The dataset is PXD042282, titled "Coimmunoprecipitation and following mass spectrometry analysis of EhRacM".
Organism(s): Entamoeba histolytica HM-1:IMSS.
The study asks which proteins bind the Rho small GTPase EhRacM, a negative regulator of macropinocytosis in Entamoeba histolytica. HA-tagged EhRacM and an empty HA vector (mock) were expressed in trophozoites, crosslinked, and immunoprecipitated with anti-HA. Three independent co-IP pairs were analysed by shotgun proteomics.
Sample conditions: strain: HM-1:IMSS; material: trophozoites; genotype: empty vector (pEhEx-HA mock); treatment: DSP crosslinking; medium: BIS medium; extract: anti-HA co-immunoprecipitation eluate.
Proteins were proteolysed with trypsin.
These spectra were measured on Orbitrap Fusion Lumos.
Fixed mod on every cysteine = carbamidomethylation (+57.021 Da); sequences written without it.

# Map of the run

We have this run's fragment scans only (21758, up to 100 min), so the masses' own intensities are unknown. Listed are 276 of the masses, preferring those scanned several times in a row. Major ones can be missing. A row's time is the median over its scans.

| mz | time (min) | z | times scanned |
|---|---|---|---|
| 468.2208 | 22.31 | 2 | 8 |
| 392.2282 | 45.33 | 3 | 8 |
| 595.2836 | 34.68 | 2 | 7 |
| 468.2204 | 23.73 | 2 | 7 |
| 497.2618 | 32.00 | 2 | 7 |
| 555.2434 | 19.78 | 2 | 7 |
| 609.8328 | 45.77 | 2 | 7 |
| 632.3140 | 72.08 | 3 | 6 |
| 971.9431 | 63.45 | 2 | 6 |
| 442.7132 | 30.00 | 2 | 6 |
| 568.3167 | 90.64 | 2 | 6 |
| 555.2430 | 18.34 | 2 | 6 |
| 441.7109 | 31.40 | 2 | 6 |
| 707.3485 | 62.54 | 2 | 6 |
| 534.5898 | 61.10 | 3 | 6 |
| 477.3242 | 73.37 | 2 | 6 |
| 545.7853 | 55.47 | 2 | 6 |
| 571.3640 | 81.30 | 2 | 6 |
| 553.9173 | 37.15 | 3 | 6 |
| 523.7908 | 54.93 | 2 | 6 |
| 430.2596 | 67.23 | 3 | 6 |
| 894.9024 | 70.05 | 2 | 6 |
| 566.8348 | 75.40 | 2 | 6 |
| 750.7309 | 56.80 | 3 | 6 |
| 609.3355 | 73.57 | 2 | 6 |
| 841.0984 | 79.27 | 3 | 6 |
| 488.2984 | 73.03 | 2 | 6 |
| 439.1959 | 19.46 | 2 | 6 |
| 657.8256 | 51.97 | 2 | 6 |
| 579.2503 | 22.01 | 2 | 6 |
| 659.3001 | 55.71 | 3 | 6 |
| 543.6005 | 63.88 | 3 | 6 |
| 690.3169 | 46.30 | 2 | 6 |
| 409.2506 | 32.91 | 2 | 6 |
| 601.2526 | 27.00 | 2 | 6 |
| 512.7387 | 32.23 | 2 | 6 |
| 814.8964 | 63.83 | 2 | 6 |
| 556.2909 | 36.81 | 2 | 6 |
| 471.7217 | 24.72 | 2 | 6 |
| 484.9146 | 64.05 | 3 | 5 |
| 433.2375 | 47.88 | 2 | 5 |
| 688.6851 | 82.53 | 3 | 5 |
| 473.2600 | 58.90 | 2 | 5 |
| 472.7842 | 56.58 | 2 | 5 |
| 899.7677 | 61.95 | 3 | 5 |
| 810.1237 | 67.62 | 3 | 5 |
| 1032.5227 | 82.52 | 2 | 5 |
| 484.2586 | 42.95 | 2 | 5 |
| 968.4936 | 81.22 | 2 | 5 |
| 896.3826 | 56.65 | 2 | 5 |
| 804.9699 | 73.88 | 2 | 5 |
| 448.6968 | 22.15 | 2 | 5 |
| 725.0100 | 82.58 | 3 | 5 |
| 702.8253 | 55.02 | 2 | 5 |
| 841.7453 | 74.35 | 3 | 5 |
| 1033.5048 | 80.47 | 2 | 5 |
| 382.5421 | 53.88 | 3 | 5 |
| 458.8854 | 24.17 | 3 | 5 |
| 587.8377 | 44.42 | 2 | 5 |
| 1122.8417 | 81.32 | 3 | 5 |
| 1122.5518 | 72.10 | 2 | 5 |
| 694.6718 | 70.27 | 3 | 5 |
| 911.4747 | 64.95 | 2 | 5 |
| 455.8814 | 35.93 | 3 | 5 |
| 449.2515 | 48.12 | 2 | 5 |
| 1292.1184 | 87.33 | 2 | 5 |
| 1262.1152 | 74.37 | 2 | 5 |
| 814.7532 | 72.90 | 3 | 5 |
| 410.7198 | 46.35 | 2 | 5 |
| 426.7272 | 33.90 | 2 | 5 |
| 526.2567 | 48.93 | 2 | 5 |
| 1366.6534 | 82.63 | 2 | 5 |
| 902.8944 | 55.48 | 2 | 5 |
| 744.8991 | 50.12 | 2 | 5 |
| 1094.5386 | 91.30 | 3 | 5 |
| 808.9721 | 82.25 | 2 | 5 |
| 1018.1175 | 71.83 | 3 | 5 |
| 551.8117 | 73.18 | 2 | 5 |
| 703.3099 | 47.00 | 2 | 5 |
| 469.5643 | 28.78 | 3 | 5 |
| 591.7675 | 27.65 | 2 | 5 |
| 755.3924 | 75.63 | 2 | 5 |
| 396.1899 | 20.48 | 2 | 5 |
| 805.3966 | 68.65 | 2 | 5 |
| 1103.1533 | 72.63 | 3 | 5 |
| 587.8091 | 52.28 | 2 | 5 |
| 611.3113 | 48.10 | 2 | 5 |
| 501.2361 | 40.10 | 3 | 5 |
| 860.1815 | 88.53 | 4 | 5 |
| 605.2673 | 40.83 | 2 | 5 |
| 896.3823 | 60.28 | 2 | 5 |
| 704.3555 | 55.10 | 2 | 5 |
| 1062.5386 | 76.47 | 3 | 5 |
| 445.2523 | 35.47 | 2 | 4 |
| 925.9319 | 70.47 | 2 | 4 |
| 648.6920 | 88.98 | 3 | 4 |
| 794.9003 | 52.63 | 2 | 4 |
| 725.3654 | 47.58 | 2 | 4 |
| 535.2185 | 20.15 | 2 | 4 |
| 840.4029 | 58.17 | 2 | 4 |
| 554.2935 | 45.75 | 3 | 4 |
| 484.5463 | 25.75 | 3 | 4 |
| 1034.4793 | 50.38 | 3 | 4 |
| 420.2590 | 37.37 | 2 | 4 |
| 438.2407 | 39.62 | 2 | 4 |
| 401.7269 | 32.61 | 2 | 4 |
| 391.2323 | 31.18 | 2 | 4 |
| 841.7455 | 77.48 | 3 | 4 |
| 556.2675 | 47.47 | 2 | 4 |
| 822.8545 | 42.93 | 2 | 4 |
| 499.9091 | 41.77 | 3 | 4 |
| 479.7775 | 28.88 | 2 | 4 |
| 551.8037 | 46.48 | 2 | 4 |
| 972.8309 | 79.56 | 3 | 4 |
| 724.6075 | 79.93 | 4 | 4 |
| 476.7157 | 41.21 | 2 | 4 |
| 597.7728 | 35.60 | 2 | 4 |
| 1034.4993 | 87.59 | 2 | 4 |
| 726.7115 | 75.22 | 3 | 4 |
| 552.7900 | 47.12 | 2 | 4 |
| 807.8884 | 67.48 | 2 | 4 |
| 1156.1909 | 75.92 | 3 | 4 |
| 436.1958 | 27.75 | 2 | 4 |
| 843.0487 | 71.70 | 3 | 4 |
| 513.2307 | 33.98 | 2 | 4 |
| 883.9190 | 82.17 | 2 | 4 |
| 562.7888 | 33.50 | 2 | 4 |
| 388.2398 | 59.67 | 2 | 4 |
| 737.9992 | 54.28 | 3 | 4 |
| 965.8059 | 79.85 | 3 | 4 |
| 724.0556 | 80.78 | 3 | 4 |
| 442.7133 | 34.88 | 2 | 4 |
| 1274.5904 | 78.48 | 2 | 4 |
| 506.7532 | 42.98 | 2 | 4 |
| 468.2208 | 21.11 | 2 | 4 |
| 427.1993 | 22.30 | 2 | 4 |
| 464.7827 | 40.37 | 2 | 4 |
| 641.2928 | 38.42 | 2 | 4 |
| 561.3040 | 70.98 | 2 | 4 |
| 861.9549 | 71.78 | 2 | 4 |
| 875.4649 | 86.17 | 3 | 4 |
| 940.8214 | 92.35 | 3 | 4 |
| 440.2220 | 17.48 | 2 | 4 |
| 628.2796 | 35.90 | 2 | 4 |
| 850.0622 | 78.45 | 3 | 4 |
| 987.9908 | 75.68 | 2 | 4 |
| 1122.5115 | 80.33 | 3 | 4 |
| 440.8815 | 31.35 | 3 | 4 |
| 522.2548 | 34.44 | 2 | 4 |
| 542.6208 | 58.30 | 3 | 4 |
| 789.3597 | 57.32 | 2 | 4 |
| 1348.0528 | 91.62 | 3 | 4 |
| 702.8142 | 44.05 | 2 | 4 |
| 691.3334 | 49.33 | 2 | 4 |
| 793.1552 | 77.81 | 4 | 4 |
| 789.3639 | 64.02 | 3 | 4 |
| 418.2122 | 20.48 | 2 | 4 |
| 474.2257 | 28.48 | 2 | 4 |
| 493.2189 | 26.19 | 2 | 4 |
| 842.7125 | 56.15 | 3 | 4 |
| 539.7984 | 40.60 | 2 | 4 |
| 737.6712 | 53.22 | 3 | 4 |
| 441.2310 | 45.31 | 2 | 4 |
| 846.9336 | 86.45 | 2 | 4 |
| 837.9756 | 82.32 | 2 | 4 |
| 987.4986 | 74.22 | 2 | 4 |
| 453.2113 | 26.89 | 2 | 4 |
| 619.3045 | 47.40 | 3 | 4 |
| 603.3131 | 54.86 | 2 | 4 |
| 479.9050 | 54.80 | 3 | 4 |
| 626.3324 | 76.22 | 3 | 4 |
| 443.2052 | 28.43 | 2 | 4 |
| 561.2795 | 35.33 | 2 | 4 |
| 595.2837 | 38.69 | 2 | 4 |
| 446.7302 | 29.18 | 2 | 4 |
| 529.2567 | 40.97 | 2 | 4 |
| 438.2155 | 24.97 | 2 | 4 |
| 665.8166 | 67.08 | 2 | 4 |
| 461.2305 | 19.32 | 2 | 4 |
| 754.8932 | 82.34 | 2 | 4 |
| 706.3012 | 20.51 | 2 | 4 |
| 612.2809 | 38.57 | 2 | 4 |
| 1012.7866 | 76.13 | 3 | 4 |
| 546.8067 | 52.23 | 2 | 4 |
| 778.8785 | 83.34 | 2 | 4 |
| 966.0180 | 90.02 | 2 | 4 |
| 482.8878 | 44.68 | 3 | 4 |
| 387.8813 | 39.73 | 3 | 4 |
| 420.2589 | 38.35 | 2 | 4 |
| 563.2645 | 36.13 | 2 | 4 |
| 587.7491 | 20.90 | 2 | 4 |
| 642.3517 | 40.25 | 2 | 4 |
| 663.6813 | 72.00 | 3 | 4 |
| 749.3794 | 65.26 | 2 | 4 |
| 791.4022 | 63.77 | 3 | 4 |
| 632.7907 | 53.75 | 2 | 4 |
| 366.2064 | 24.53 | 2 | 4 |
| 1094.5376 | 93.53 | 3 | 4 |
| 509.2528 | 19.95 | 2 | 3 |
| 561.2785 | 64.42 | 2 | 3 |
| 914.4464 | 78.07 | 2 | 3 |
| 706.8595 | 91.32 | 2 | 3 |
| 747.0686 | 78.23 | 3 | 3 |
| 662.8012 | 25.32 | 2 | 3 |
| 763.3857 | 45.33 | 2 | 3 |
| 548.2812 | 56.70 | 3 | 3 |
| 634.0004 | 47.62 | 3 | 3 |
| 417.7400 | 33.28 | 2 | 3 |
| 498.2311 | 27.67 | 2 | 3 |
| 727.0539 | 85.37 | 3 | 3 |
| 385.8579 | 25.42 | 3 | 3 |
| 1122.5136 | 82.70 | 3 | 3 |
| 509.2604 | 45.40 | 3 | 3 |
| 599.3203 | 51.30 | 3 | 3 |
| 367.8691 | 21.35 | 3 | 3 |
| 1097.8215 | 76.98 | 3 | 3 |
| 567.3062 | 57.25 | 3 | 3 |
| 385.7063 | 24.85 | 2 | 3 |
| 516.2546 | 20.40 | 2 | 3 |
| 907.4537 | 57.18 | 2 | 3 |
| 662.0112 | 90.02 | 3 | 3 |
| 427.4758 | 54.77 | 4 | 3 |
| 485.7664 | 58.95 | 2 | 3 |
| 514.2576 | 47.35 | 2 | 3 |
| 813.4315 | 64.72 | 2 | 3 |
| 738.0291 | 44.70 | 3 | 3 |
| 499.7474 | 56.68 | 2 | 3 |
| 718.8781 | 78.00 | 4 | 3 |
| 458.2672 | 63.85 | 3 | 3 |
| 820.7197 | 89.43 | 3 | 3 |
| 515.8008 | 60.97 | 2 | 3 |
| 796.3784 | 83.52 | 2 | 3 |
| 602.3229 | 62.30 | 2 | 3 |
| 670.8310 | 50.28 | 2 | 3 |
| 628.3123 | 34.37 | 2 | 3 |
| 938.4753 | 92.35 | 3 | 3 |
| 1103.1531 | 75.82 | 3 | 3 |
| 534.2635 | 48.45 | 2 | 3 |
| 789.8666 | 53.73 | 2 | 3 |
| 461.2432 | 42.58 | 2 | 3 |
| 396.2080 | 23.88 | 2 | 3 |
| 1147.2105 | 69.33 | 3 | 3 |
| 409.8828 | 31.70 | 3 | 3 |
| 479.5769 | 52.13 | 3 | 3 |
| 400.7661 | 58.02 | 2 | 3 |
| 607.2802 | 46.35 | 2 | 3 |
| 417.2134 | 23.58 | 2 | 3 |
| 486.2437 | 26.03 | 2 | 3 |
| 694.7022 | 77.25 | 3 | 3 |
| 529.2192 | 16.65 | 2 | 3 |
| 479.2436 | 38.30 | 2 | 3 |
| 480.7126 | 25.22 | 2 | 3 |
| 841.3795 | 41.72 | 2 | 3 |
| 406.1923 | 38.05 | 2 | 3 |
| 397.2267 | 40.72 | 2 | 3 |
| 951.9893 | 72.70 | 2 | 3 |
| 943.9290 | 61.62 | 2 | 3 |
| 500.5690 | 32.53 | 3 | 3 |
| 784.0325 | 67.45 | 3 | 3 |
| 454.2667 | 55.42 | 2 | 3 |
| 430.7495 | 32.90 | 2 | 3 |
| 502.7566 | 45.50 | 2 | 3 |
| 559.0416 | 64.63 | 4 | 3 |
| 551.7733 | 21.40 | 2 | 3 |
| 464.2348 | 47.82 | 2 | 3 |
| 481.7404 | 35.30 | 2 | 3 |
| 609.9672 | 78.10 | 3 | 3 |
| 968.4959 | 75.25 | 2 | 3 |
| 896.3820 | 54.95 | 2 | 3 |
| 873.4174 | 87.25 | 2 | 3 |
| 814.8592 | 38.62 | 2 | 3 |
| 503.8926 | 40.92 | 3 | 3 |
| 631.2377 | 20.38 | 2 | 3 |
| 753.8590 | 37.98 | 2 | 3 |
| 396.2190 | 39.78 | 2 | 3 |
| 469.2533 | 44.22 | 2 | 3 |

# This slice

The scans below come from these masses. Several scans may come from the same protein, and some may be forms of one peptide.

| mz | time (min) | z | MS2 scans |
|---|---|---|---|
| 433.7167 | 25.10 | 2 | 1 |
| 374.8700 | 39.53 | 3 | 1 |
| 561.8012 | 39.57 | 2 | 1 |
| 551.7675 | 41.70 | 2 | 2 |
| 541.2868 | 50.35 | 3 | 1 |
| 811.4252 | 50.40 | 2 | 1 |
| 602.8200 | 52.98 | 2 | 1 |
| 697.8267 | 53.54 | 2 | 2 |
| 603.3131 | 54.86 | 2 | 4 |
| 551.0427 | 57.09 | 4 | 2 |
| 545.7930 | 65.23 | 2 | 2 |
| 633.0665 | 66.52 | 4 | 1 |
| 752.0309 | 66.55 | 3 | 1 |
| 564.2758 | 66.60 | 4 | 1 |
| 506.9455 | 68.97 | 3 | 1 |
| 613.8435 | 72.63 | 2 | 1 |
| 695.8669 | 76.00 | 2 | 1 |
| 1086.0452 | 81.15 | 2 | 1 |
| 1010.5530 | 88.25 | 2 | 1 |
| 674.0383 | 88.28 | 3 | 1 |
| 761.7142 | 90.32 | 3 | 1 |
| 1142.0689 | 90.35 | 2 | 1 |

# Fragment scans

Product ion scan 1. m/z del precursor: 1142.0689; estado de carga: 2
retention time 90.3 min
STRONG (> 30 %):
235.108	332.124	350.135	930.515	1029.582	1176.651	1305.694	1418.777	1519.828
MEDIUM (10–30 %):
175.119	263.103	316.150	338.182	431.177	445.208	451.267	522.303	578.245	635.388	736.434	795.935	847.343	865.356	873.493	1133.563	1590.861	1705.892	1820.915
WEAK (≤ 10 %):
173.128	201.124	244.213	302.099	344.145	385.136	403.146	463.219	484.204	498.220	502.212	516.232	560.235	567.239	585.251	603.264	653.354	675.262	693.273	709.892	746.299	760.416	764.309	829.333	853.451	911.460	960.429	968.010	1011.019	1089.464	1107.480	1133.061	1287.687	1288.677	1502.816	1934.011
Proposed peptide: DFSLDDATIEFVGHTIALYR
Confidence: 99%
From: Rab GDP dissociation inhibitor (EHI_167060, B1N309)
Matched peaks: int. SL-CO = 173.128, y(1) = 175.119, int. SL = 201.124, a(2) = 235.108, b(2) = 263.103, int. DDA = 302.099, int. SLD = 316.150, b(3)-H2O = 332.124, y(2) = 338.182, int. LDD = 344.145, b(3) = 350.135, int. DDAT = 403.146, int. SLDD = 431.177, b(4)-H2O = 445.208, y(3) = 451.267, b(4) = 463.219, y(4) = 522.303, b(5)-H2O = 560.235, b(5) = 578.245, y(5) = 635.388, y(11)(2+) = 653.354, b(6)-H2O = 675.262, b(6) = 693.273, y(12)(2+) = 709.892, y(6) = 736.434, b(7)-H2O = 746.299, y(13)(2+) = 760.416, b(7) = 764.309, y(14)(2+) = 795.935, b(8)-H2O = 847.343, y(15)(2+) = 853.451, b(8) = 865.356, y(7) = 873.493, y(8) = 930.515, b(9)-H2O = 960.429, y(18)(2+) = 1011.019, y(9) = 1029.582, b(10)-H2O = 1089.464, b(10) = 1107.480, parent-H2O(2+) = 1133.061, parent-NH3(2+) = 1133.563, y(10) = 1176.651, y(11)-H2O = 1287.687, y(11)-NH3 = 1288.677, y(11) = 1305.694, y(12) = 1418.777, y(13) = 1519.828, y(14) = 1590.861, y(15) = 1705.892, y(16) = 1820.915, y(17) = 1934.011

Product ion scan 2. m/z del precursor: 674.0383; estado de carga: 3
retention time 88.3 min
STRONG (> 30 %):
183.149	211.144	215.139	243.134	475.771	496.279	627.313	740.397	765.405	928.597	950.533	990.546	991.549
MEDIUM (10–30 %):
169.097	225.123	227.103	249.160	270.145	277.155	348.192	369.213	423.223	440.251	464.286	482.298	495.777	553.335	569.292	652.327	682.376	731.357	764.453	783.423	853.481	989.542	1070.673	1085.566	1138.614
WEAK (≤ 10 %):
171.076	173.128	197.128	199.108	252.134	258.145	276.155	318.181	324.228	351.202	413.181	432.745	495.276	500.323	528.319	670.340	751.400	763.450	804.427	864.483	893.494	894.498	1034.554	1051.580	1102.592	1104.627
Proposed peptide: IPATVAETVSTPLLGFFEK
Confidence: 99%
From: Rab GDP dissociation inhibitor (EHI_167060, B1N309)
Matched peaks: int. PA = 169.097, a(2) = 183.149, int. TP = 199.108, b(2) = 211.144, int. PAT-H2O = 252.134, y(2)-H2O = 258.145, int. PAT = 270.145, y(2) = 276.155, int. LGF = 318.181, int. PLL = 324.228, int. PATV = 369.213, y(3) = 423.223, int. PATVA = 440.251, b(5)-H2O = 464.286, y(8)(2+) = 475.771, b(5) = 482.298, int. PLLGF = 528.319, b(6) = 553.335, int. PATVAE = 569.292, y(5) = 627.313, b(7) = 682.376, y(6) = 740.397, b(8) = 783.423, y(7) = 853.481, b(9)-H2O = 864.483, y(8) = 950.533, y(9)-NH3 = 1034.554, y(9) = 1051.580, y(10) = 1138.614

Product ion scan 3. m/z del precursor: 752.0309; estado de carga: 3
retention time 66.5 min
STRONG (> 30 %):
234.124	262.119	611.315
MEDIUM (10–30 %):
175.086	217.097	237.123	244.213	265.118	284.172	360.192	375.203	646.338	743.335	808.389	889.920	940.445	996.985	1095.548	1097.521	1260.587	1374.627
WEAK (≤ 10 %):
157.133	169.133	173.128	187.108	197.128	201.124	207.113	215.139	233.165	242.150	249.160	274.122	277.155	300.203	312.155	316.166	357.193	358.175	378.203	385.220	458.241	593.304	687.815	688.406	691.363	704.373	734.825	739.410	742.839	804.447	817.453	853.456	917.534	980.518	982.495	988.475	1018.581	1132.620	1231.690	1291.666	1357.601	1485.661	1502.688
Proposed peptide: NFLTYLQNYDENKPETHK
Confidence: 99%
From: Rab GDP dissociation inhibitor (EHI_167060, B1N309)
Matched peaks: int. LT-H2O = 197.128, int. LT = 215.139, a(2) = 234.124, int. TY-CO = 237.123, int. LQ = 242.150, int. YL-CO = 249.160, b(2) = 262.119, int. TY = 265.118, int. YL = 277.155, y(2) = 284.172, b(3)-H2O = 357.193, b(3)-NH3 = 358.175, int. LTY-H2O = 360.192, b(3) = 375.203, int. LTY = 378.203, y(3) = 385.220, b(4)-H2O = 458.241, y(5)-H2O = 593.304, y(5) = 611.315, y(11)(2+) = 687.815, y(6) = 739.410, y(12)-H2O(2+) = 742.839, y(12)-NH3(2+) = 743.335, y(13)(2+) = 808.389, y(7) = 853.456, y(14)(2+) = 889.920, y(15)(2+) = 940.445, y(8) = 982.495, y(16)-NH3(2+) = 988.475, y(16)(2+) = 996.985, y(9) = 1097.521, y(10) = 1260.587, y(11)-NH3 = 1357.601, y(11) = 1374.627, y(12)-NH3 = 1485.661, y(12) = 1502.688

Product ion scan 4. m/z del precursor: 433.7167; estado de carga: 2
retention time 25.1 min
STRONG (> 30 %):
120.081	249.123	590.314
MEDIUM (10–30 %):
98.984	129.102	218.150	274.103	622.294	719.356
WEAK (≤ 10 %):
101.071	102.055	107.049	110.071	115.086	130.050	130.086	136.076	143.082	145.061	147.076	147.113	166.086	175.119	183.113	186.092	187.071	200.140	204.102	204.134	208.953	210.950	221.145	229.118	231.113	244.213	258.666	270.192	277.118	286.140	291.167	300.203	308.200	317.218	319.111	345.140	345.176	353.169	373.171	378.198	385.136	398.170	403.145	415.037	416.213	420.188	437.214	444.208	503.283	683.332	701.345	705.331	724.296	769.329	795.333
Proposed peptide: FESGEVAK
Confidence: 99%
From: Rab GDP dissociation inhibitor (EHI_167060, B1N309)
Matched peaks: imm E = 102.055, imm F = 120.081, y(1)-H2O = 129.102, y(1)-NH3 = 130.086, int. SG = 145.061, y(1) = 147.113, int. GE = 187.071, y(2)-H2O = 200.140, y(2) = 218.150, int. EV = 229.118, a(2) = 249.123, int. ESG = 274.103, b(2) = 277.118, int. GEV = 286.140, y(3) = 317.218, int. SGEV = 373.171, int. ESGE = 403.145, y(5) = 503.283, y(6) = 590.314, y(7)-H2O = 701.345, y(7) = 719.356

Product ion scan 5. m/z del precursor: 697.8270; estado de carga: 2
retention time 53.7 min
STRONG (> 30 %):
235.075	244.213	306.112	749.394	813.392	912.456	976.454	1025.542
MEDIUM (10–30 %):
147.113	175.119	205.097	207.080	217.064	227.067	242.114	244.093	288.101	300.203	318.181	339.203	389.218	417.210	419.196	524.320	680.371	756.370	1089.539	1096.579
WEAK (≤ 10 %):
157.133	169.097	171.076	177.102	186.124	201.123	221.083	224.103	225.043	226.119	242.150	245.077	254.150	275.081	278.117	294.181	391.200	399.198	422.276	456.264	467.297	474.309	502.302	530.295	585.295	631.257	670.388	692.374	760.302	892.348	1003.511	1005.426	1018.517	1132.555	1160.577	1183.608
Proposed peptide: M[Oxidation]SALYGGTYM[Oxidation]LR
Confidence: 99%
From: Rab GDP dissociation inhibitor (EHI_167060, B1N309)
Matched peaks: b(2)-CH4SO = 171.076, y(1) = 175.119, a(2) = 207.080, b(2)-H2O = 217.064, b(2) = 235.075, b(3)-CH4SO = 242.114, a(3) = 278.117, b(3)-H2O = 288.101, b(3) = 306.112, a(4) = 391.200, b(4) = 419.196, y(6)-CH4SO = 692.374, y(7)-CH4SO = 749.394, y(6) = 756.370, y(7) = 813.392, y(8)-CH4SO = 912.456, y(8) = 976.454, y(9)-CH4SO = 1025.542, y(9) = 1089.539, y(10)-CH4SO = 1096.579, y(10) = 1160.577, y(11)-CH4SO = 1183.608

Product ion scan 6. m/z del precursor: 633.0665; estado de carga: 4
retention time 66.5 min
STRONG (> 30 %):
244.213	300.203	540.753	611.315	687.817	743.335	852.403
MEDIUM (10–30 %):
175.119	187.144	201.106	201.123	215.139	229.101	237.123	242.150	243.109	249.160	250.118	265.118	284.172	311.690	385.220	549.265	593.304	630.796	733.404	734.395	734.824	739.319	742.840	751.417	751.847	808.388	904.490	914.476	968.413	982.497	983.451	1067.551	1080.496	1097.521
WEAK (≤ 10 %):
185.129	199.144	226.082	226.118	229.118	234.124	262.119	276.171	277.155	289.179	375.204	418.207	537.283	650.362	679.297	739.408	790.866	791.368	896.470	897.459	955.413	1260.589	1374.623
Against scan 3, the neutral mass is about 275.17 Da heavier. The peaks in common include that scan's y(5), y(6), y(8), y(9), y(10), y(11), y(11)(2+) and y(13)(2+). Shifted by that mass: that scan's b(2) to 537.283 (b(4) here), b(3) to 650.362 (b(5) here).
Proposed peptide: FKNFLTYLQNYDENKPETHK
Confidence: 99%
From: Rab GDP dissociation inhibitor (EHI_167060, B1N309)
Matched peaks: int. LT-CO = 187.144, int. LT = 215.139, int. NF-CO = 234.124, int. TY-CO = 237.123, int. LQ = 242.150, int. QN = 243.109, int. YL-CO = 249.160, int. NF = 262.119, int. TY = 265.118, b(2) = 276.171, int. YL = 277.155, y(2) = 284.172, int. NFL = 375.204, y(3) = 385.220, b(4) = 537.283, y(9)-NH3(2+) = 540.753, y(9)(2+) = 549.265, y(5)-H2O = 593.304, y(5) = 611.315, y(10)(2+) = 630.796, b(5) = 650.362, y(11)(2+) = 687.817, b(6)-H2O = 733.404, b(6)-NH3 = 734.395, y(6) = 739.408, y(12)-H2O(2+) = 742.840, y(12)-NH3(2+) = 743.335, b(6) = 751.417, y(12)(2+) = 751.847, y(13)(2+) = 808.388, b(7)-H2O = 896.470, b(7)-NH3 = 897.459, b(7) = 914.476, y(8) = 982.497, y(9)-NH3 = 1080.496, y(9) = 1097.521, y(10) = 1260.589, y(11) = 1374.623

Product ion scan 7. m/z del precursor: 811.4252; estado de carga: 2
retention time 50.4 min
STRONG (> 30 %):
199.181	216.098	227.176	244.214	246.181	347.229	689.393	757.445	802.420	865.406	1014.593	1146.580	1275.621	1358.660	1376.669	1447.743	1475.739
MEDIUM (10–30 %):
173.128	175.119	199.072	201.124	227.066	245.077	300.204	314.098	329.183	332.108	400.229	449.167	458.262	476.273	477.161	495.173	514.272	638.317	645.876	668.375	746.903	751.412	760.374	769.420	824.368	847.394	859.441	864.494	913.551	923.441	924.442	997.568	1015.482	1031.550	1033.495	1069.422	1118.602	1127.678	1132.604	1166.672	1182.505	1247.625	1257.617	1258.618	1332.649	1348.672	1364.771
Proposed peptide: EDSYLTRPAIETVK
Confidence: 99%
From: Rab GDP dissociation inhibitor (EHI_167060, B1N309)
Matched peaks: int. TV-CO = 173.128, int. TV = 201.124, b(2)-H2O = 227.066, b(2) = 245.077, y(2) = 246.181, b(3)-H2O = 314.098, b(3) = 332.108, y(3) = 347.229, y(4)-H2O = 458.262, y(4) = 476.273, b(4)-H2O = 477.161, b(4) = 495.173, b(11)(2+) = 638.317, y(11)(2+) = 645.876, y(12)(2+) = 689.393, y(13)(2+) = 746.903, y(7) = 757.445, parent-H2O(2+) = 802.420, b(7)-H2O = 847.394, b(7) = 865.406, y(8) = 913.551, y(9)-NH3 = 997.568, y(9) = 1014.593, b(9)-H2O = 1015.482, b(9) = 1033.495, y(10) = 1127.678, b(10) = 1146.580, a(11) = 1247.625, b(11)-H2O = 1257.617, b(11)-H2O iso1 = 1258.618, b(11) = 1275.621, a(12) = 1348.672, b(12)-H2O = 1358.660, b(12) = 1376.669, a(13) = 1447.743, b(13) = 1475.739
Probably co-isolated: LIVEESKEDDM[Oxidation]SIVYM[Oxidation]NPQR, 3+, precursor 810.05. Ions: y(1) = 175.119, b(2) = 227.176, y(3) = 400.229, y(4) = 514.272, y(6) = 824.368, y(7) = 923.441

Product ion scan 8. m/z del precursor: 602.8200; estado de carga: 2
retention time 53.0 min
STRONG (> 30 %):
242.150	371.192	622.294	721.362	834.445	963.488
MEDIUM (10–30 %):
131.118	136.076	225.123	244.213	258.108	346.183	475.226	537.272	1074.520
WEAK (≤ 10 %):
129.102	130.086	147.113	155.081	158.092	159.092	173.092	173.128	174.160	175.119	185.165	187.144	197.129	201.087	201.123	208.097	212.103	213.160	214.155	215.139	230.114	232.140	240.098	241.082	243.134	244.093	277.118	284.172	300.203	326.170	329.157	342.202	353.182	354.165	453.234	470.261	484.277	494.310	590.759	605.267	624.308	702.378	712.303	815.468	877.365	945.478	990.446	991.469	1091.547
Proposed peptide: IQEIVFENGR
Confidence: 99%
From: Rab GDP dissociation inhibitor (EHI_167060, B1N309)
Matched peaks: y(1)-NH3 = 158.092, y(1) = 175.119, int. IV-CO = 185.165, int. IV = 213.160, a(2) = 214.155, int. EI-CO = 215.139, b(2)-NH3 = 225.123, int. QE-CO = 230.114, y(2) = 232.140, int. QE-H2O = 240.098, b(2) = 242.150, int. EI = 243.134, int. EN = 244.093, int. QE = 258.108, int. FE = 277.118, y(3)-NH3 = 329.157, int. EIV = 342.202, y(3) = 346.183, b(3)-H2O = 353.182, b(3)-NH3 = 354.165, b(3) = 371.192, int. QEIV = 470.261, y(4) = 475.226, b(4) = 484.277, y(9)-H2O(2+) = 537.272, y(5)-NH3 = 605.267, y(5) = 622.294, y(6) = 721.362, y(7) = 834.445, y(8)-H2O = 945.478, y(8) = 963.488, y(9)-NH3 = 1074.520, y(9) = 1091.547

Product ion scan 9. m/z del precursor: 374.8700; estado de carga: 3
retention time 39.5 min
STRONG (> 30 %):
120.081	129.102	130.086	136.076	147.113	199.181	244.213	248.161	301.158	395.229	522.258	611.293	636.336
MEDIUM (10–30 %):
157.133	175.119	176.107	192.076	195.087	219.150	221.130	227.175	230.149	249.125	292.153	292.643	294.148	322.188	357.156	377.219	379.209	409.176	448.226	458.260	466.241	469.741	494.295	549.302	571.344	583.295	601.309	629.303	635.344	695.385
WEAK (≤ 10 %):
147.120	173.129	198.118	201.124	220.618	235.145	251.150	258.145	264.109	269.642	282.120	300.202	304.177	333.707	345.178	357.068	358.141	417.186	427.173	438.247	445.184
Proposed peptide: AIHGSYVFTK
Confidence: 99%
From: Rab GDP dissociation inhibitor (EHI_167060, B1N309)
Matched peaks: imm F = 120.081, y(1)-H2O = 129.102, y(1)-NH3 = 130.086, imm Y = 136.076, y(1) = 147.113, a(2) = 157.133, int. HG = 195.087, y(3)(2+) = 198.118, int. FT-CO = 221.130, y(2)-H2O = 230.149, y(2) = 248.161, int. FT = 249.125, int. IH = 251.150, int. HGS-H2O = 264.109, int. HGS = 282.120, b(3)-H2O = 304.177, b(3) = 322.188, y(3)-H2O = 377.219, b(4) = 379.209, y(3) = 395.229, a(5) = 438.247, int. HGSY = 445.184, b(5)-H2O = 448.226, b(5) = 466.241, y(8)(2+) = 469.741, y(4) = 494.295, a(6) = 601.309, b(6)-H2O = 611.293, b(6) = 629.303

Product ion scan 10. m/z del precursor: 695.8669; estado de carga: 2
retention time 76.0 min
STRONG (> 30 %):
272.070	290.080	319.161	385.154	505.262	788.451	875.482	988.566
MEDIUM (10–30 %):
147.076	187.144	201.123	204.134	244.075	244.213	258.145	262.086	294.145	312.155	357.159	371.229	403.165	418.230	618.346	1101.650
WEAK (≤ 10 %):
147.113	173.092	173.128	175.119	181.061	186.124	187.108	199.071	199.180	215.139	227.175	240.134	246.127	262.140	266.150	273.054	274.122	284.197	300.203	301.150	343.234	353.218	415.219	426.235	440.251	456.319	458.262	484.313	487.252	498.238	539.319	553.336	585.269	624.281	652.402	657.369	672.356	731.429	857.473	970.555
Proposed peptide: ECILSGLLSVDGK
Confidence: 99%
From: Rab GDP dissociation inhibitor (EHI_167060, B1N309)
Matched peaks: y(1) = 147.113, int. LS-CO = 173.128, y(2)-H2O = 186.124, y(2)-NH3 = 187.108, int. IL-CO = 199.180, int. LS = 201.123, y(2) = 204.134, int. IL = 227.175, int. LSG-H2O = 240.134, int. CI-CO = 246.127, int. LSG = 258.145, a(2) = 262.086, b(2)-H2O = 272.070, int. CI = 274.122, int. GLL = 284.197, b(2) = 290.080, y(3)-H2O = 301.150, y(3) = 319.161, int. ILSG = 371.229, b(3)-H2O = 385.154, b(3) = 403.165, int. LSVD = 415.219, y(4) = 418.230, y(5)-H2O = 487.252, b(4)-H2O = 498.238, y(5) = 505.262, b(5)-H2O = 585.269, y(6) = 618.346, y(7) = 731.429, y(8) = 788.451, y(9)-H2O = 857.473, y(9) = 875.482, y(10)-H2O = 970.555, y(10) = 988.566, y(11) = 1101.650

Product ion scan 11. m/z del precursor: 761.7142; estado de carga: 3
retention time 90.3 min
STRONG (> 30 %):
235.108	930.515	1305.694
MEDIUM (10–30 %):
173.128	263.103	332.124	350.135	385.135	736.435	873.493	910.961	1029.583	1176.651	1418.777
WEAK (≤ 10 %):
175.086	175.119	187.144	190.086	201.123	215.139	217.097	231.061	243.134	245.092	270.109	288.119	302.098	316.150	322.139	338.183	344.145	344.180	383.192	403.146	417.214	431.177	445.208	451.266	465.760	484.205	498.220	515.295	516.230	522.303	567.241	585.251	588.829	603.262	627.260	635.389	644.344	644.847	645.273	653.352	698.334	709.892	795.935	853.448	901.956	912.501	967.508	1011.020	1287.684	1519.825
Same neutral mass as scan 1, at another charge and at about the same time. The peaks in common include scan 1's y(11), y(11)(2+), y(12), y(12)(2+), y(13), y(14)(2+), y(15)(2+) and y(18)(2+).
Proposed peptide: DFSLDDATIEFVGHTIALYR
Confidence: 99%
From: Rab GDP dissociation inhibitor (EHI_167060, B1N309)
Matched peaks: int. SL-CO = 173.128, y(1) = 175.119, int. TI-CO = 187.144, int. SL = 201.123, int. TI = 215.139, int. DD = 231.061, a(2) = 235.108, int. IE = 243.134, b(2)-H2O = 245.092, b(2) = 263.103, int. DAT-H2O = 270.109, int. DAT = 288.119, int. DDA = 302.098, int. SLD = 316.150, a(3) = 322.139, b(3)-H2O = 332.124, y(2) = 338.183, int. LDD = 344.145, int. TIE = 344.180, b(3) = 350.135, int. DDAT = 403.146, int. SLDD = 431.177, b(4)-H2O = 445.208, y(3) = 451.266, y(8)(2+) = 465.760, y(9)(2+) = 515.295, y(4) = 522.303, y(10)(2+) = 588.829, y(5) = 635.389, y(11)-H2O(2+) = 644.344, y(11)-H2O(2+) iso1 = 644.847, y(11)(2+) = 653.352, y(12)(2+) = 709.892, y(6) = 736.435, y(14)(2+) = 795.935, y(15)(2+) = 853.448, y(7) = 873.493, y(16)-H2O(2+) = 901.956, y(16)(2+) = 910.961, y(8)-H2O = 912.501, y(8) = 930.515, y(17)(2+) = 967.508, y(18)(2+) = 1011.020, y(9) = 1029.583, y(10) = 1176.651, y(11)-H2O = 1287.684, y(11) = 1305.694, y(12) = 1418.777, y(13) = 1519.825

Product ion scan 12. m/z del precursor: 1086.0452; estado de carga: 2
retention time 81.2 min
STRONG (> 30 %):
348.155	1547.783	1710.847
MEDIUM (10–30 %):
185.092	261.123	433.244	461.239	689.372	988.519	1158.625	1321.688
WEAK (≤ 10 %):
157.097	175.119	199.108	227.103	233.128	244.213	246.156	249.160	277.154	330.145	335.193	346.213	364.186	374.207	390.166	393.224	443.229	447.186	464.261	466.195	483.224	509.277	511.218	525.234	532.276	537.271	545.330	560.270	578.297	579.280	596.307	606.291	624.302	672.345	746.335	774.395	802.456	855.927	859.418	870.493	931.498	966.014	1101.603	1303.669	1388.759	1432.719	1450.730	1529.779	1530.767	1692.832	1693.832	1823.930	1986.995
Proposed peptide: SPYIYPEYGLGELPQAFAR
Confidence: 99%
From: Rab GDP dissociation inhibitor (EHI_167060, B1N309)
Matched peaks: a(2) = 157.097, y(1) = 175.119, b(2) = 185.092, int. PE-CO = 199.108, int. PE = 227.103, int. PY-CO = 233.128, y(2) = 246.156, int. YI-CO = 249.160, int. PY = 261.123, int. YI = 277.154, b(3)-H2O = 330.145, b(3) = 348.155, int. PYI = 374.207, int. YPE = 390.166, y(3) = 393.224, a(4) = 433.244, b(4)-H2O = 443.229, int. PEYG = 447.186, b(4) = 461.239, y(4) = 464.261, int. PYIY = 537.271, int. PEYGL = 560.270, a(5) = 596.307, b(5)-H2O = 606.291, b(5) = 624.302, y(6)-NH3 = 672.345, y(6) = 689.372, y(14)(2+) = 774.395, y(7) = 802.456, y(15)(2+) = 855.927, y(8) = 931.498, y(9) = 988.519, y(10) = 1101.603, y(11) = 1158.625, y(12)-H2O = 1303.669, y(12) = 1321.688, y(13)-H2O = 1432.719, y(13) = 1450.730, y(14)-H2O = 1529.779, y(14)-NH3 = 1530.767, y(14) = 1547.783, y(15)-H2O = 1692.832, y(15)-NH3 = 1693.832, y(15) = 1710.847, y(16) = 1823.930, y(17) = 1986.995

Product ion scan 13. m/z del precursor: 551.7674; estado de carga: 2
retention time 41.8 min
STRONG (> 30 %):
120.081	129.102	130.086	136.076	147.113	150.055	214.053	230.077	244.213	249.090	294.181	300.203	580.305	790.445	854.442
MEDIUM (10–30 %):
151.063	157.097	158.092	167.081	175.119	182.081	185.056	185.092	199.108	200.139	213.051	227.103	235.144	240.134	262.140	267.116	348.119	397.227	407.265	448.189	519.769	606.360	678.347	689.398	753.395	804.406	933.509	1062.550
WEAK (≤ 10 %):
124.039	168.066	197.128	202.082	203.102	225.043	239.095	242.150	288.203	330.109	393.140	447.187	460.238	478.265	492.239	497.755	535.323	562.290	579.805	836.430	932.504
Proposed peptide: TM[Oxidation]TM[Oxidation]AQLFK
Confidence: 99%
From: Rab GDP dissociation inhibitor (EHI_167060, B1N309)
Matched peaks: imm F = 120.081, y(1)-H2O = 129.102, y(1)-NH3 = 130.086, y(1) = 147.113, b(2)-CH4SO = 185.092, b(2) = 249.090, y(2) = 294.181, y(3) = 407.265, int. TM[Oxidation]AQ = 448.189, y(8)-H2O(2+) = 492.239, parent-CH4SO(2+) = 519.769, y(4) = 535.323, y(5) = 606.360, y(6)-CH4SO = 689.398, y(6) = 753.395, y(7)-CH4SO = 790.445, y(7)-H2O = 836.430, y(7) = 854.442

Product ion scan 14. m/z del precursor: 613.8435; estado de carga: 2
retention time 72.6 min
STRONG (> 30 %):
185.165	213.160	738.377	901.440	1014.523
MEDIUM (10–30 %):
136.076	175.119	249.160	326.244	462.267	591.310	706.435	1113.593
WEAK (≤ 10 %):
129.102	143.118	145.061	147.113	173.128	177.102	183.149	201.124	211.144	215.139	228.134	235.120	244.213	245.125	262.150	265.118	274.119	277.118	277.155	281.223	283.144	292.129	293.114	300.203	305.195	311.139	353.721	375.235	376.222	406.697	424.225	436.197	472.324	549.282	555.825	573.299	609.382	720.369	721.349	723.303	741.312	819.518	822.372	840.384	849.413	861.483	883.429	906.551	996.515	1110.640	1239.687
Proposed peptide: IVLYFESLSR
Confidence: 99%
From: Rab GDP dissociation inhibitor (EHI_167060, B1N309)
Matched peaks: imm Y = 136.076, int. SL-CO = 173.128, y(1) = 175.119, a(2) = 185.165, int. SL = 201.124, b(2) = 213.160, y(2)-NH3 = 245.125, int. LY-CO = 249.160, y(2) = 262.150, int. FE = 277.118, int. LY = 277.155, int. YF-CO = 283.144, int. YF = 311.139, b(3) = 326.244, y(3) = 375.235, int. VLY = 376.222, int. LYF = 424.225, y(4) = 462.267, y(5)-H2O = 573.299, y(5) = 591.310, y(6)-H2O = 720.369, y(6)-NH3 = 721.349, y(6) = 738.377, y(7)-H2O = 883.429, y(7) = 901.440, y(8)-H2O = 996.515, y(8) = 1014.523, y(9) = 1113.593

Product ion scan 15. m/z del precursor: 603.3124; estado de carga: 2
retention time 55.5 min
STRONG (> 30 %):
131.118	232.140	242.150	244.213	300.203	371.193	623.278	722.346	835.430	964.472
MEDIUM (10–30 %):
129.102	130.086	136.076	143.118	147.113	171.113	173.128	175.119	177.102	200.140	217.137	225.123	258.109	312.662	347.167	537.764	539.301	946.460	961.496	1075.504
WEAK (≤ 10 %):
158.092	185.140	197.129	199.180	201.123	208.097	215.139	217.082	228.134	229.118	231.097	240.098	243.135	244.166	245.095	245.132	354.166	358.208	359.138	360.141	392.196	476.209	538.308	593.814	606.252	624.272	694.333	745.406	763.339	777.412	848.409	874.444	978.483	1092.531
Relative to scan 8, this peptide measures about 0.98 Da heavier. The peaks in common include scan 8's b(2), b(3), y(1) and y(2). Shifted by that mass: that scan's y(3) to 347.167, y(4) to 476.209, y(5) to 623.278, y(6) to 722.346, y(7) to 835.430.
Proposed peptide: IQEIVFEN[Deamidated]GR
Confidence: 99%
From: Rab GDP dissociation inhibitor (EHI_167060, B1N309)
Matched peaks: y(1)-NH3 = 158.092, y(1) = 175.119, int. EI-CO = 215.139, b(2)-NH3 = 225.123, y(2) = 232.140, int. QE-H2O = 240.098, b(2) = 242.150, int. EI = 243.135, int. QE = 258.109, y(3) = 347.167, b(3)-NH3 = 354.166, b(3) = 371.193, y(4) = 476.209, y(9)-H2O(2+) = 537.764, y(5)-NH3 = 606.252, y(5) = 623.278, y(6) = 722.346, y(7) = 835.430, y(8)-H2O = 946.460, y(8) = 964.472, y(9)-NH3 = 1075.504, y(9) = 1092.531

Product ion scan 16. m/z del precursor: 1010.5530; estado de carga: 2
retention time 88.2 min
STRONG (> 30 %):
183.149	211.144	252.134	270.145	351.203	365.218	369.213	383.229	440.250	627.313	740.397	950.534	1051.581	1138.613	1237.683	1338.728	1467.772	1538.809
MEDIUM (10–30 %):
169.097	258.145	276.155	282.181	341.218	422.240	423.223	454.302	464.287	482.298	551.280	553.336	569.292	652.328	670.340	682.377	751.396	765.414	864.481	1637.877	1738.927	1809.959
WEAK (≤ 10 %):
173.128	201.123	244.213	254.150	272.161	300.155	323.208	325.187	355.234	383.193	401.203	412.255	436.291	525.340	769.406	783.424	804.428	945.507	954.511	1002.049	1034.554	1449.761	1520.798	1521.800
Same neutral mass as scan 2, in a different charge state and at about the same time. Shared peaks include that scan's b(8), y(2), y(3), y(5), y(6), y(8), y(9) and y(10).
Proposed peptide: IPATVAETVSTPLLGFFEK
Confidence: 99%
From: Rab GDP dissociation inhibitor (EHI_167060, B1N309)
Matched peaks: int. PA = 169.097, int. TV-CO = 173.128, a(2) = 183.149, int. TV = 201.123, b(2) = 211.144, int. PAT-H2O = 252.134, int. ATV-H2O = 254.150, y(2)-H2O = 258.145, int. PAT = 270.145, int. ATV = 272.161, y(2) = 276.155, b(3) = 282.181, int. VAE = 300.155, a(4) = 355.234, b(4)-H2O = 365.218, int. PATV = 369.213, b(4) = 383.229, int. TVAE = 401.203, y(3) = 423.223, int. PATVA = 440.250, a(5) = 454.302, b(5)-H2O = 464.287, b(5) = 482.298, a(6) = 525.340, b(6) = 553.336, int. PATVAE = 569.292, y(5) = 627.313, b(7) = 682.377, y(6) = 740.397, b(8)-H2O = 765.414, b(8) = 783.424, b(9)-H2O = 864.481, y(8) = 950.534, parent-NH3(2+) = 1002.049, y(9)-NH3 = 1034.554, y(9) = 1051.581, y(10) = 1138.613, y(11) = 1237.683, y(12) = 1338.728, y(13)-H2O = 1449.761, y(13) = 1467.772, y(14)-H2O = 1520.798, y(14)-H2O iso1 = 1521.800, y(14) = 1538.809, y(15) = 1637.877, y(16) = 1738.927, y(17) = 1809.959

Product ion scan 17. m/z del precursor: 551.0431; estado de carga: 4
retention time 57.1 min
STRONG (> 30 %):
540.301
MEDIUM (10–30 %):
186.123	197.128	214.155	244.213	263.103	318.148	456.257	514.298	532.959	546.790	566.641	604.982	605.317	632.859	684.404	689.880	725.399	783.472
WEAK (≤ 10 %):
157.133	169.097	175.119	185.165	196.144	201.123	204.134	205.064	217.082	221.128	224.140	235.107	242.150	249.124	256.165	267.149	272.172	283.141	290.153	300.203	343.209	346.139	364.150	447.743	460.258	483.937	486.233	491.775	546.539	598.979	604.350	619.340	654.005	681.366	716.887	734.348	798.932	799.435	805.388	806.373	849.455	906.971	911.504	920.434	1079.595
Proposed peptide: QLFDTFANGKPAPESLGRPR
Confidence: 99%
From: Rab GDP dissociation inhibitor (EHI_167060, B1N309)
Matched peaks: int. PA = 169.097, y(1) = 175.119, int. GK = 186.123, int. SL = 201.123, a(2) = 214.155, int. DT = 217.082, int. TF-CO = 221.128, b(2)-H2O = 224.140, int. FD-CO = 235.107, b(2) = 242.150, int. TF = 249.124, int. FD = 263.103, y(2) = 272.172, y(6)(2+) = 343.209, int. FDT-H2O = 346.139, int. FDT = 364.150, y(8)-NH3(2+) = 447.743, y(8)(2+) = 456.257, y(13)(3+) = 460.258, y(14)(3+) = 483.937, b(4)-H2O = 486.233, y(9)(2+) = 491.775, y(15)(3+) = 532.959, y(10)(2+) = 540.301, parent-H2O(4+) = 546.539, parent-NH3(4+) = 546.790, y(16)(3+) = 566.641, y(11)(2+) = 604.350, y(17)(3+) = 604.982, y(17)(3+) iso1 = 605.317, y(12)(2+) = 632.859, y(18)(3+) = 654.005, y(13)-NH3(2+) = 681.366, y(13)(2+) = 689.880, y(14)-NH3(2+) = 716.887, y(14)(2+) = 725.399, b(6)-H2O = 734.348, y(15)(2+) = 798.932, y(15)(2+) iso1 = 799.435, b(7)-H2O = 805.388, b(7)-NH3 = 806.373, y(16)(2+) = 849.455, y(17)(2+) = 906.971, y(8) = 911.504, y(10) = 1079.595

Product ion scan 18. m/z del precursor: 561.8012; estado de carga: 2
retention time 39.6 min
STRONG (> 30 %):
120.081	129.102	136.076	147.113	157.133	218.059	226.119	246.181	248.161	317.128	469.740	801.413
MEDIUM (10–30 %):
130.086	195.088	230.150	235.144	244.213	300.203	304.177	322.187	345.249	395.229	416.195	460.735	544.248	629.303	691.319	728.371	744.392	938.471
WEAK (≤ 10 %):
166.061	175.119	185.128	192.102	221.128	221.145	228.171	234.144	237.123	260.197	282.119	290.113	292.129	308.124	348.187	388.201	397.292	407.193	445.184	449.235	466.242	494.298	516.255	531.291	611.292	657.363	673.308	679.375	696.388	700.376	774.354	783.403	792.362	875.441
The same neutral mass as scan 9, at another charge and at about the same time. The peaks in common include that scan's b(3), b(5), b(6), y(1), y(2), y(3), y(4) and y(8)(2+).
Proposed peptide: AIHGSYVFTK
Confidence: 99%
From: Rab GDP dissociation inhibitor (EHI_167060, B1N309)
Matched peaks: imm F = 120.081, y(1)-H2O = 129.102, y(1)-NH3 = 130.086, imm Y = 136.076, y(1) = 147.113, a(2) = 157.133, b(2) = 185.128, int. HG = 195.088, y(2)-H2O = 230.150, y(2) = 248.161, int. HGS = 282.119, int. GSY-H2O = 290.113, b(3)-H2O = 304.177, int. GSY = 308.124, b(3) = 322.187, y(3) = 395.229, int. GSYV = 407.193, int. HGSY = 445.184, y(8)-H2O(2+) = 460.735, b(5) = 466.242, y(8)(2+) = 469.740, y(4) = 494.298, b(6)-H2O = 611.292, b(6) = 629.303, y(5) = 657.363, a(7) = 700.376, b(7) = 728.371, y(6) = 744.392, y(7)-H2O = 783.403, y(7) = 801.413, b(8) = 875.441, y(8) = 938.471

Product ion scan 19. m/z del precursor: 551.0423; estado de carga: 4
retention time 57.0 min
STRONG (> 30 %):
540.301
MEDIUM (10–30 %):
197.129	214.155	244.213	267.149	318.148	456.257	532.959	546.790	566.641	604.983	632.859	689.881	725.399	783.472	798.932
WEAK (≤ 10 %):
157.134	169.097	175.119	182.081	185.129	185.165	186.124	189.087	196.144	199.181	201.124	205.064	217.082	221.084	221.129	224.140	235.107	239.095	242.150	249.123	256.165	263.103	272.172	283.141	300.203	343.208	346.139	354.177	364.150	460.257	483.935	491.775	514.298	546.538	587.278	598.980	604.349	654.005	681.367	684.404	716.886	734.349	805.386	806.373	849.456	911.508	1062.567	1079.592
Same precursor as scan 17 and at about the same time. The peaks in common include that scan's y(14)(2+), y(14)(3+), y(15)(2+), y(15)(3+), y(16)(2+), y(16)(3+), y(17)(3+) and y(18)(3+).
Proposed peptide: QLFDTFANGKPAPESLGRPR
Confidence: 99%
From: Rab GDP dissociation inhibitor (EHI_167060, B1N309)
Matched peaks: int. PA = 169.097, y(1) = 175.119, int. GK = 186.124, int. DT-CO = 189.087, int. SL = 201.124, a(2) = 214.155, int. DT = 217.082, int. TF-CO = 221.129, b(2)-H2O = 224.140, int. FD-CO = 235.107, b(2) = 242.150, int. TF = 249.123, int. FD = 263.103, y(2) = 272.172, y(6)(2+) = 343.208, int. FDT-H2O = 346.139, int. FDT = 364.150, y(8)(2+) = 456.257, y(13)(3+) = 460.257, y(14)(3+) = 483.935, y(9)(2+) = 491.775, y(15)(3+) = 532.959, y(10)(2+) = 540.301, parent-H2O(4+) = 546.538, parent-NH3(4+) = 546.790, y(16)(3+) = 566.641, b(5)-H2O = 587.278, y(11)(2+) = 604.349, y(17)(3+) = 604.983, y(12)(2+) = 632.859, y(18)(3+) = 654.005, y(13)-NH3(2+) = 681.367, y(13)(2+) = 689.881, y(14)-NH3(2+) = 716.886, y(14)(2+) = 725.399, b(6)-H2O = 734.349, y(15)(2+) = 798.932, b(7)-H2O = 805.386, b(7)-NH3 = 806.373, y(16)(2+) = 849.456, y(8) = 911.508, y(10)-NH3 = 1062.567, y(10) = 1079.592

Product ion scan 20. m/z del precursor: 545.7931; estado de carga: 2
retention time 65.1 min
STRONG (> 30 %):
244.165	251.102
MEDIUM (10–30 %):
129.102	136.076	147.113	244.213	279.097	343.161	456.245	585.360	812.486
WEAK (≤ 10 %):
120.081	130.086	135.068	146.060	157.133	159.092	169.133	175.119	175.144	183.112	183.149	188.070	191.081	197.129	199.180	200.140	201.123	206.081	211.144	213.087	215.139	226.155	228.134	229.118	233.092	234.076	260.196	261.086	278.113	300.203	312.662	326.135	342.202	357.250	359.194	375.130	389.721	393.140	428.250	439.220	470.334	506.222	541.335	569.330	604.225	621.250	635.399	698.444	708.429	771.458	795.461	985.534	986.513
Proposed peptide: DYNIDIIPK
Confidence: 99%
From: Rab GDP dissociation inhibitor (EHI_167060, B1N309)
Matched peaks: y(1)-H2O = 129.102, y(1)-NH3 = 130.086, imm Y = 136.076, y(1) = 147.113, int. IP-CO = 183.149, int. NI-CO = 200.140, int. ID-CO = 201.123, int. IP = 211.144, y(2)-H2O = 226.155, int. NI = 228.134, int. ID = 229.118, y(2) = 244.165, a(2) = 251.102, b(2)-H2O = 261.086, int. YN = 278.113, b(2) = 279.097, int. IDI = 342.202, int. NID = 343.161, y(3) = 357.250, b(3)-H2O = 375.130, b(3) = 393.140, int. NIDI = 456.245, y(4) = 470.334, b(4) = 506.222, y(5) = 585.360, b(5)-NH3 = 604.225, b(5) = 621.250, y(6) = 698.444, y(7)-NH3 = 795.461, y(7) = 812.486

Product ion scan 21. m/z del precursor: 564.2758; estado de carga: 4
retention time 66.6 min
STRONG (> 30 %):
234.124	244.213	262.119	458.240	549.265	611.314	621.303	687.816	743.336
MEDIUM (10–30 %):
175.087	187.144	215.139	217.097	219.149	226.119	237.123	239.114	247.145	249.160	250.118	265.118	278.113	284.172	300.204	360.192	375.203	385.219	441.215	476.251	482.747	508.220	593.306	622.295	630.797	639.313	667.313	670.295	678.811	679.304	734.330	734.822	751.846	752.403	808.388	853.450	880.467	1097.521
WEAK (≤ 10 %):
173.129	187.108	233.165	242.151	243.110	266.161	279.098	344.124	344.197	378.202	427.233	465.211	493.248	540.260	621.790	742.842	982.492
Same neutral mass as scan 3, in a different charge state and at about the same time. The peaks in common include scan 3's y(2), y(3), y(5), y(7), y(8), y(9), y(11)(2+) and y(13)(2+).
Proposed peptide: NFLTYLQNYDENKPETHK
Confidence: 99%
From: Rab GDP dissociation inhibitor (EHI_167060, B1N309)
Matched peaks: int. LT-CO = 187.144, int. LT = 215.139, a(2) = 234.124, int. TY-CO = 237.123, int. TH = 239.114, int. LQ = 242.151, int. QN = 243.110, y(6)(3+) = 247.145, int. NY-CO = 250.118, b(2) = 262.119, int. TY = 265.118, y(2)-H2O = 266.161, int. NY = 278.113, int. YD = 279.098, y(2) = 284.172, int. LTY-H2O = 360.192, b(3) = 375.203, int. LTY = 378.202, y(3) = 385.219, y(7)(2+) = 427.233, b(4)-H2O = 458.240, int. PETH = 465.211, b(4) = 476.251, y(8)-H2O(2+) = 482.747, y(9)-H2O(2+) = 540.260, y(9)(2+) = 549.265, y(5)-H2O = 593.306, y(5) = 611.314, b(5)-H2O = 621.303, y(10)-H2O(2+) = 621.790, y(10)-H2O(2+) iso1 = 622.295, y(10)(2+) = 630.797, b(5) = 639.313, y(11)-H2O(2+) = 678.811, y(11)-NH3(2+) = 679.304, y(11)(2+) = 687.816, y(12)-H2O(2+) = 742.842, y(12)-NH3(2+) = 743.336, y(12)(2+) = 751.846, b(6) = 752.403, y(13)(2+) = 808.388, y(7) = 853.450, b(7) = 880.467, y(8) = 982.492, y(9) = 1097.521

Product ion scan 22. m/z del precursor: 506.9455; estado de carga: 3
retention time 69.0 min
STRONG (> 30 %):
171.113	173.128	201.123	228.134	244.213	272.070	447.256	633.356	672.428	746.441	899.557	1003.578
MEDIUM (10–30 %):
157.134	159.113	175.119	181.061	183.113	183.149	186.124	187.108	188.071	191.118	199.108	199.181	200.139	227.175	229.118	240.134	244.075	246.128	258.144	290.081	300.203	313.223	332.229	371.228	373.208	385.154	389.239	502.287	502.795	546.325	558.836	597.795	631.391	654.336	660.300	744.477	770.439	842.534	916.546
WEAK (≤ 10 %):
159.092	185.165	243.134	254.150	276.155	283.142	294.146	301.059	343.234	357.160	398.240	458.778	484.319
Relative to scan 10, this peptide measures about 128.10 Da heavier. Shared peaks include scan 10's b(2). Moved by the same mass: scan 10's y(2) to 332.229 (y(3) here), y(3) to 447.256 (y(4) here), y(4) to 546.325 (y(5) here), y(5) to 633.356 (y(6) here), y(6) to 746.441 (y(7) here).
Proposed peptide: ECILSGLLSVDGKK
Confidence: 99%
From: Rab GDP dissociation inhibitor (EHI_167060, B1N309)
Matched peaks: int. LSG-H2O = 240.134, int. LSG = 258.144, b(2)-H2O = 272.070, b(2) = 290.081, y(3) = 332.229, int. ILSG = 371.228, b(3)-H2O = 385.154, y(4) = 447.256, y(9)(2+) = 458.778, y(5) = 546.325, y(11)(2+) = 558.836, y(6) = 633.356, b(6) = 660.300, y(7) = 746.441, y(9) = 916.546, y(10) = 1003.578

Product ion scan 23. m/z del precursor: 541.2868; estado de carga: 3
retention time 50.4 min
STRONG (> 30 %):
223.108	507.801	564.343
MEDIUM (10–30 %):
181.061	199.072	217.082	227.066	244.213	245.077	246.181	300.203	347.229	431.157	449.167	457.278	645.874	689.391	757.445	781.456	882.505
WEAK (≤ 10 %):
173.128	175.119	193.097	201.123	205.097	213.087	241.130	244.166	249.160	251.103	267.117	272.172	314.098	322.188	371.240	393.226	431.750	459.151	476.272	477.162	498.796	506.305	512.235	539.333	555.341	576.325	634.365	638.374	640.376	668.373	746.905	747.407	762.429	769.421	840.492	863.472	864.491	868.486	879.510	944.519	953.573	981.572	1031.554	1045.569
The same neutral mass as scan 7, in a different charge state and at about the same time. The peaks in common include that scan's b(2), y(2), y(3), y(4), y(7), y(11)(2+), y(12)(2+) and y(13)(2+).
Proposed peptide: EDSYLTRPAIETVK
Confidence: 99%
From: Rab GDP dissociation inhibitor (EHI_167060, B1N309)
Matched peaks: int. TV-CO = 173.128, int. TV = 201.123, a(2) = 217.082, int. SY-CO = 223.108, b(2)-H2O = 227.066, b(2) = 245.077, y(2) = 246.181, int. SY = 251.103, b(3)-H2O = 314.098, y(6)-NH3(2+) = 322.188, y(3) = 347.229, int. LTR = 371.240, y(8)(2+) = 457.278, y(4) = 476.272, b(4)-H2O = 477.162, y(9)-H2O(2+) = 498.796, y(9)(2+) = 507.801, y(10)-H2O(2+) = 555.341, y(10)(2+) = 564.343, y(11)(2+) = 645.874, y(12)(2+) = 689.391, y(13)(2+) = 746.905, y(13)(2+) iso1 = 747.407, y(7) = 757.445

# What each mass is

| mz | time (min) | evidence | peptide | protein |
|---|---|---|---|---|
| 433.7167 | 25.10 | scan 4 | FESGEVAK | Rab GDP dissociation inhibitor (B1N309) |
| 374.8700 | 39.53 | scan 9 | AIHGSYVFTK | Rab GDP dissociation inhibitor (B1N309) |
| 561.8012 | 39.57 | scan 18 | AIHGSYVFTK | Rab GDP dissociation inhibitor (B1N309) |
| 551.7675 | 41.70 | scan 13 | TM[Oxidation]TM[Oxidation]AQLFK | Rab GDP dissociation inhibitor (B1N309) |
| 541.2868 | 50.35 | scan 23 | EDSYLTRPAIETVK | Rab GDP dissociation inhibitor (B1N309) |
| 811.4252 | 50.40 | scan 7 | EDSYLTRPAIETVK | Rab GDP dissociation inhibitor (B1N309) |
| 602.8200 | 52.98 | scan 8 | IQEIVFENGR | Rab GDP dissociation inhibitor (B1N309) |
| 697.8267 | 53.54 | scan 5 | M[Oxidation]SALYGGTYM[Oxidation]LR | Rab GDP dissociation inhibitor (B1N309) |
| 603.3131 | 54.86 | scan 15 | IQEIVFEN[Deamidated]GR | Rab GDP dissociation inhibitor (B1N309) |
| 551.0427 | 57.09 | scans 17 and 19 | QLFDTFANGKPAPESLGRPR | Rab GDP dissociation inhibitor (B1N309) |
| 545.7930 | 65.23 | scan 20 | DYNIDIIPK | Rab GDP dissociation inhibitor (B1N309) |
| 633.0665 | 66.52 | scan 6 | FKNFLTYLQNYDENKPETHK | Rab GDP dissociation inhibitor (B1N309) |
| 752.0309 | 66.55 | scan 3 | NFLTYLQNYDENKPETHK | Rab GDP dissociation inhibitor (B1N309) |
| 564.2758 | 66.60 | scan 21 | NFLTYLQNYDENKPETHK | Rab GDP dissociation inhibitor (B1N309) |
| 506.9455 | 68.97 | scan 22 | ECILSGLLSVDGKK | Rab GDP dissociation inhibitor (B1N309) |
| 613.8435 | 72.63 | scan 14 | IVLYFESLSR | Rab GDP dissociation inhibitor (B1N309) |
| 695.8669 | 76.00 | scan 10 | ECILSGLLSVDGK | Rab GDP dissociation inhibitor (B1N309) |
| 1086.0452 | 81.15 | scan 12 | SPYIYPEYGLGELPQAFAR | Rab GDP dissociation inhibitor (B1N309) |
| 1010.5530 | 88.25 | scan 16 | IPATVAETVSTPLLGFFEK | Rab GDP dissociation inhibitor (B1N309) |
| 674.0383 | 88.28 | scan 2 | IPATVAETVSTPLLGFFEK | Rab GDP dissociation inhibitor (B1N309) |
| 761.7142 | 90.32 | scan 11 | DFSLDDATIEFVGHTIALYR | Rab GDP dissociation inhibitor (B1N309) |
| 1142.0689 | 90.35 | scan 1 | DFSLDDATIEFVGHTIALYR | Rab GDP dissociation inhibitor (B1N309) |

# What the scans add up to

- Scans 1, 2, 3, 4, 5, 6, 7, 8, 9, 10, 11, 12, 13, 14, 15, 16, 17, 18, 19, 20, 21, 22 and 23: 16 peptides of Rab GDP dissociation inhibitor (EHI_167060, B1N309). These scans cover residues 16-29, 50-78, 103-112, 118-136, 139-158, 164-206, 208-217, 221-251, 254-263 and 269-276 of its 439 residues.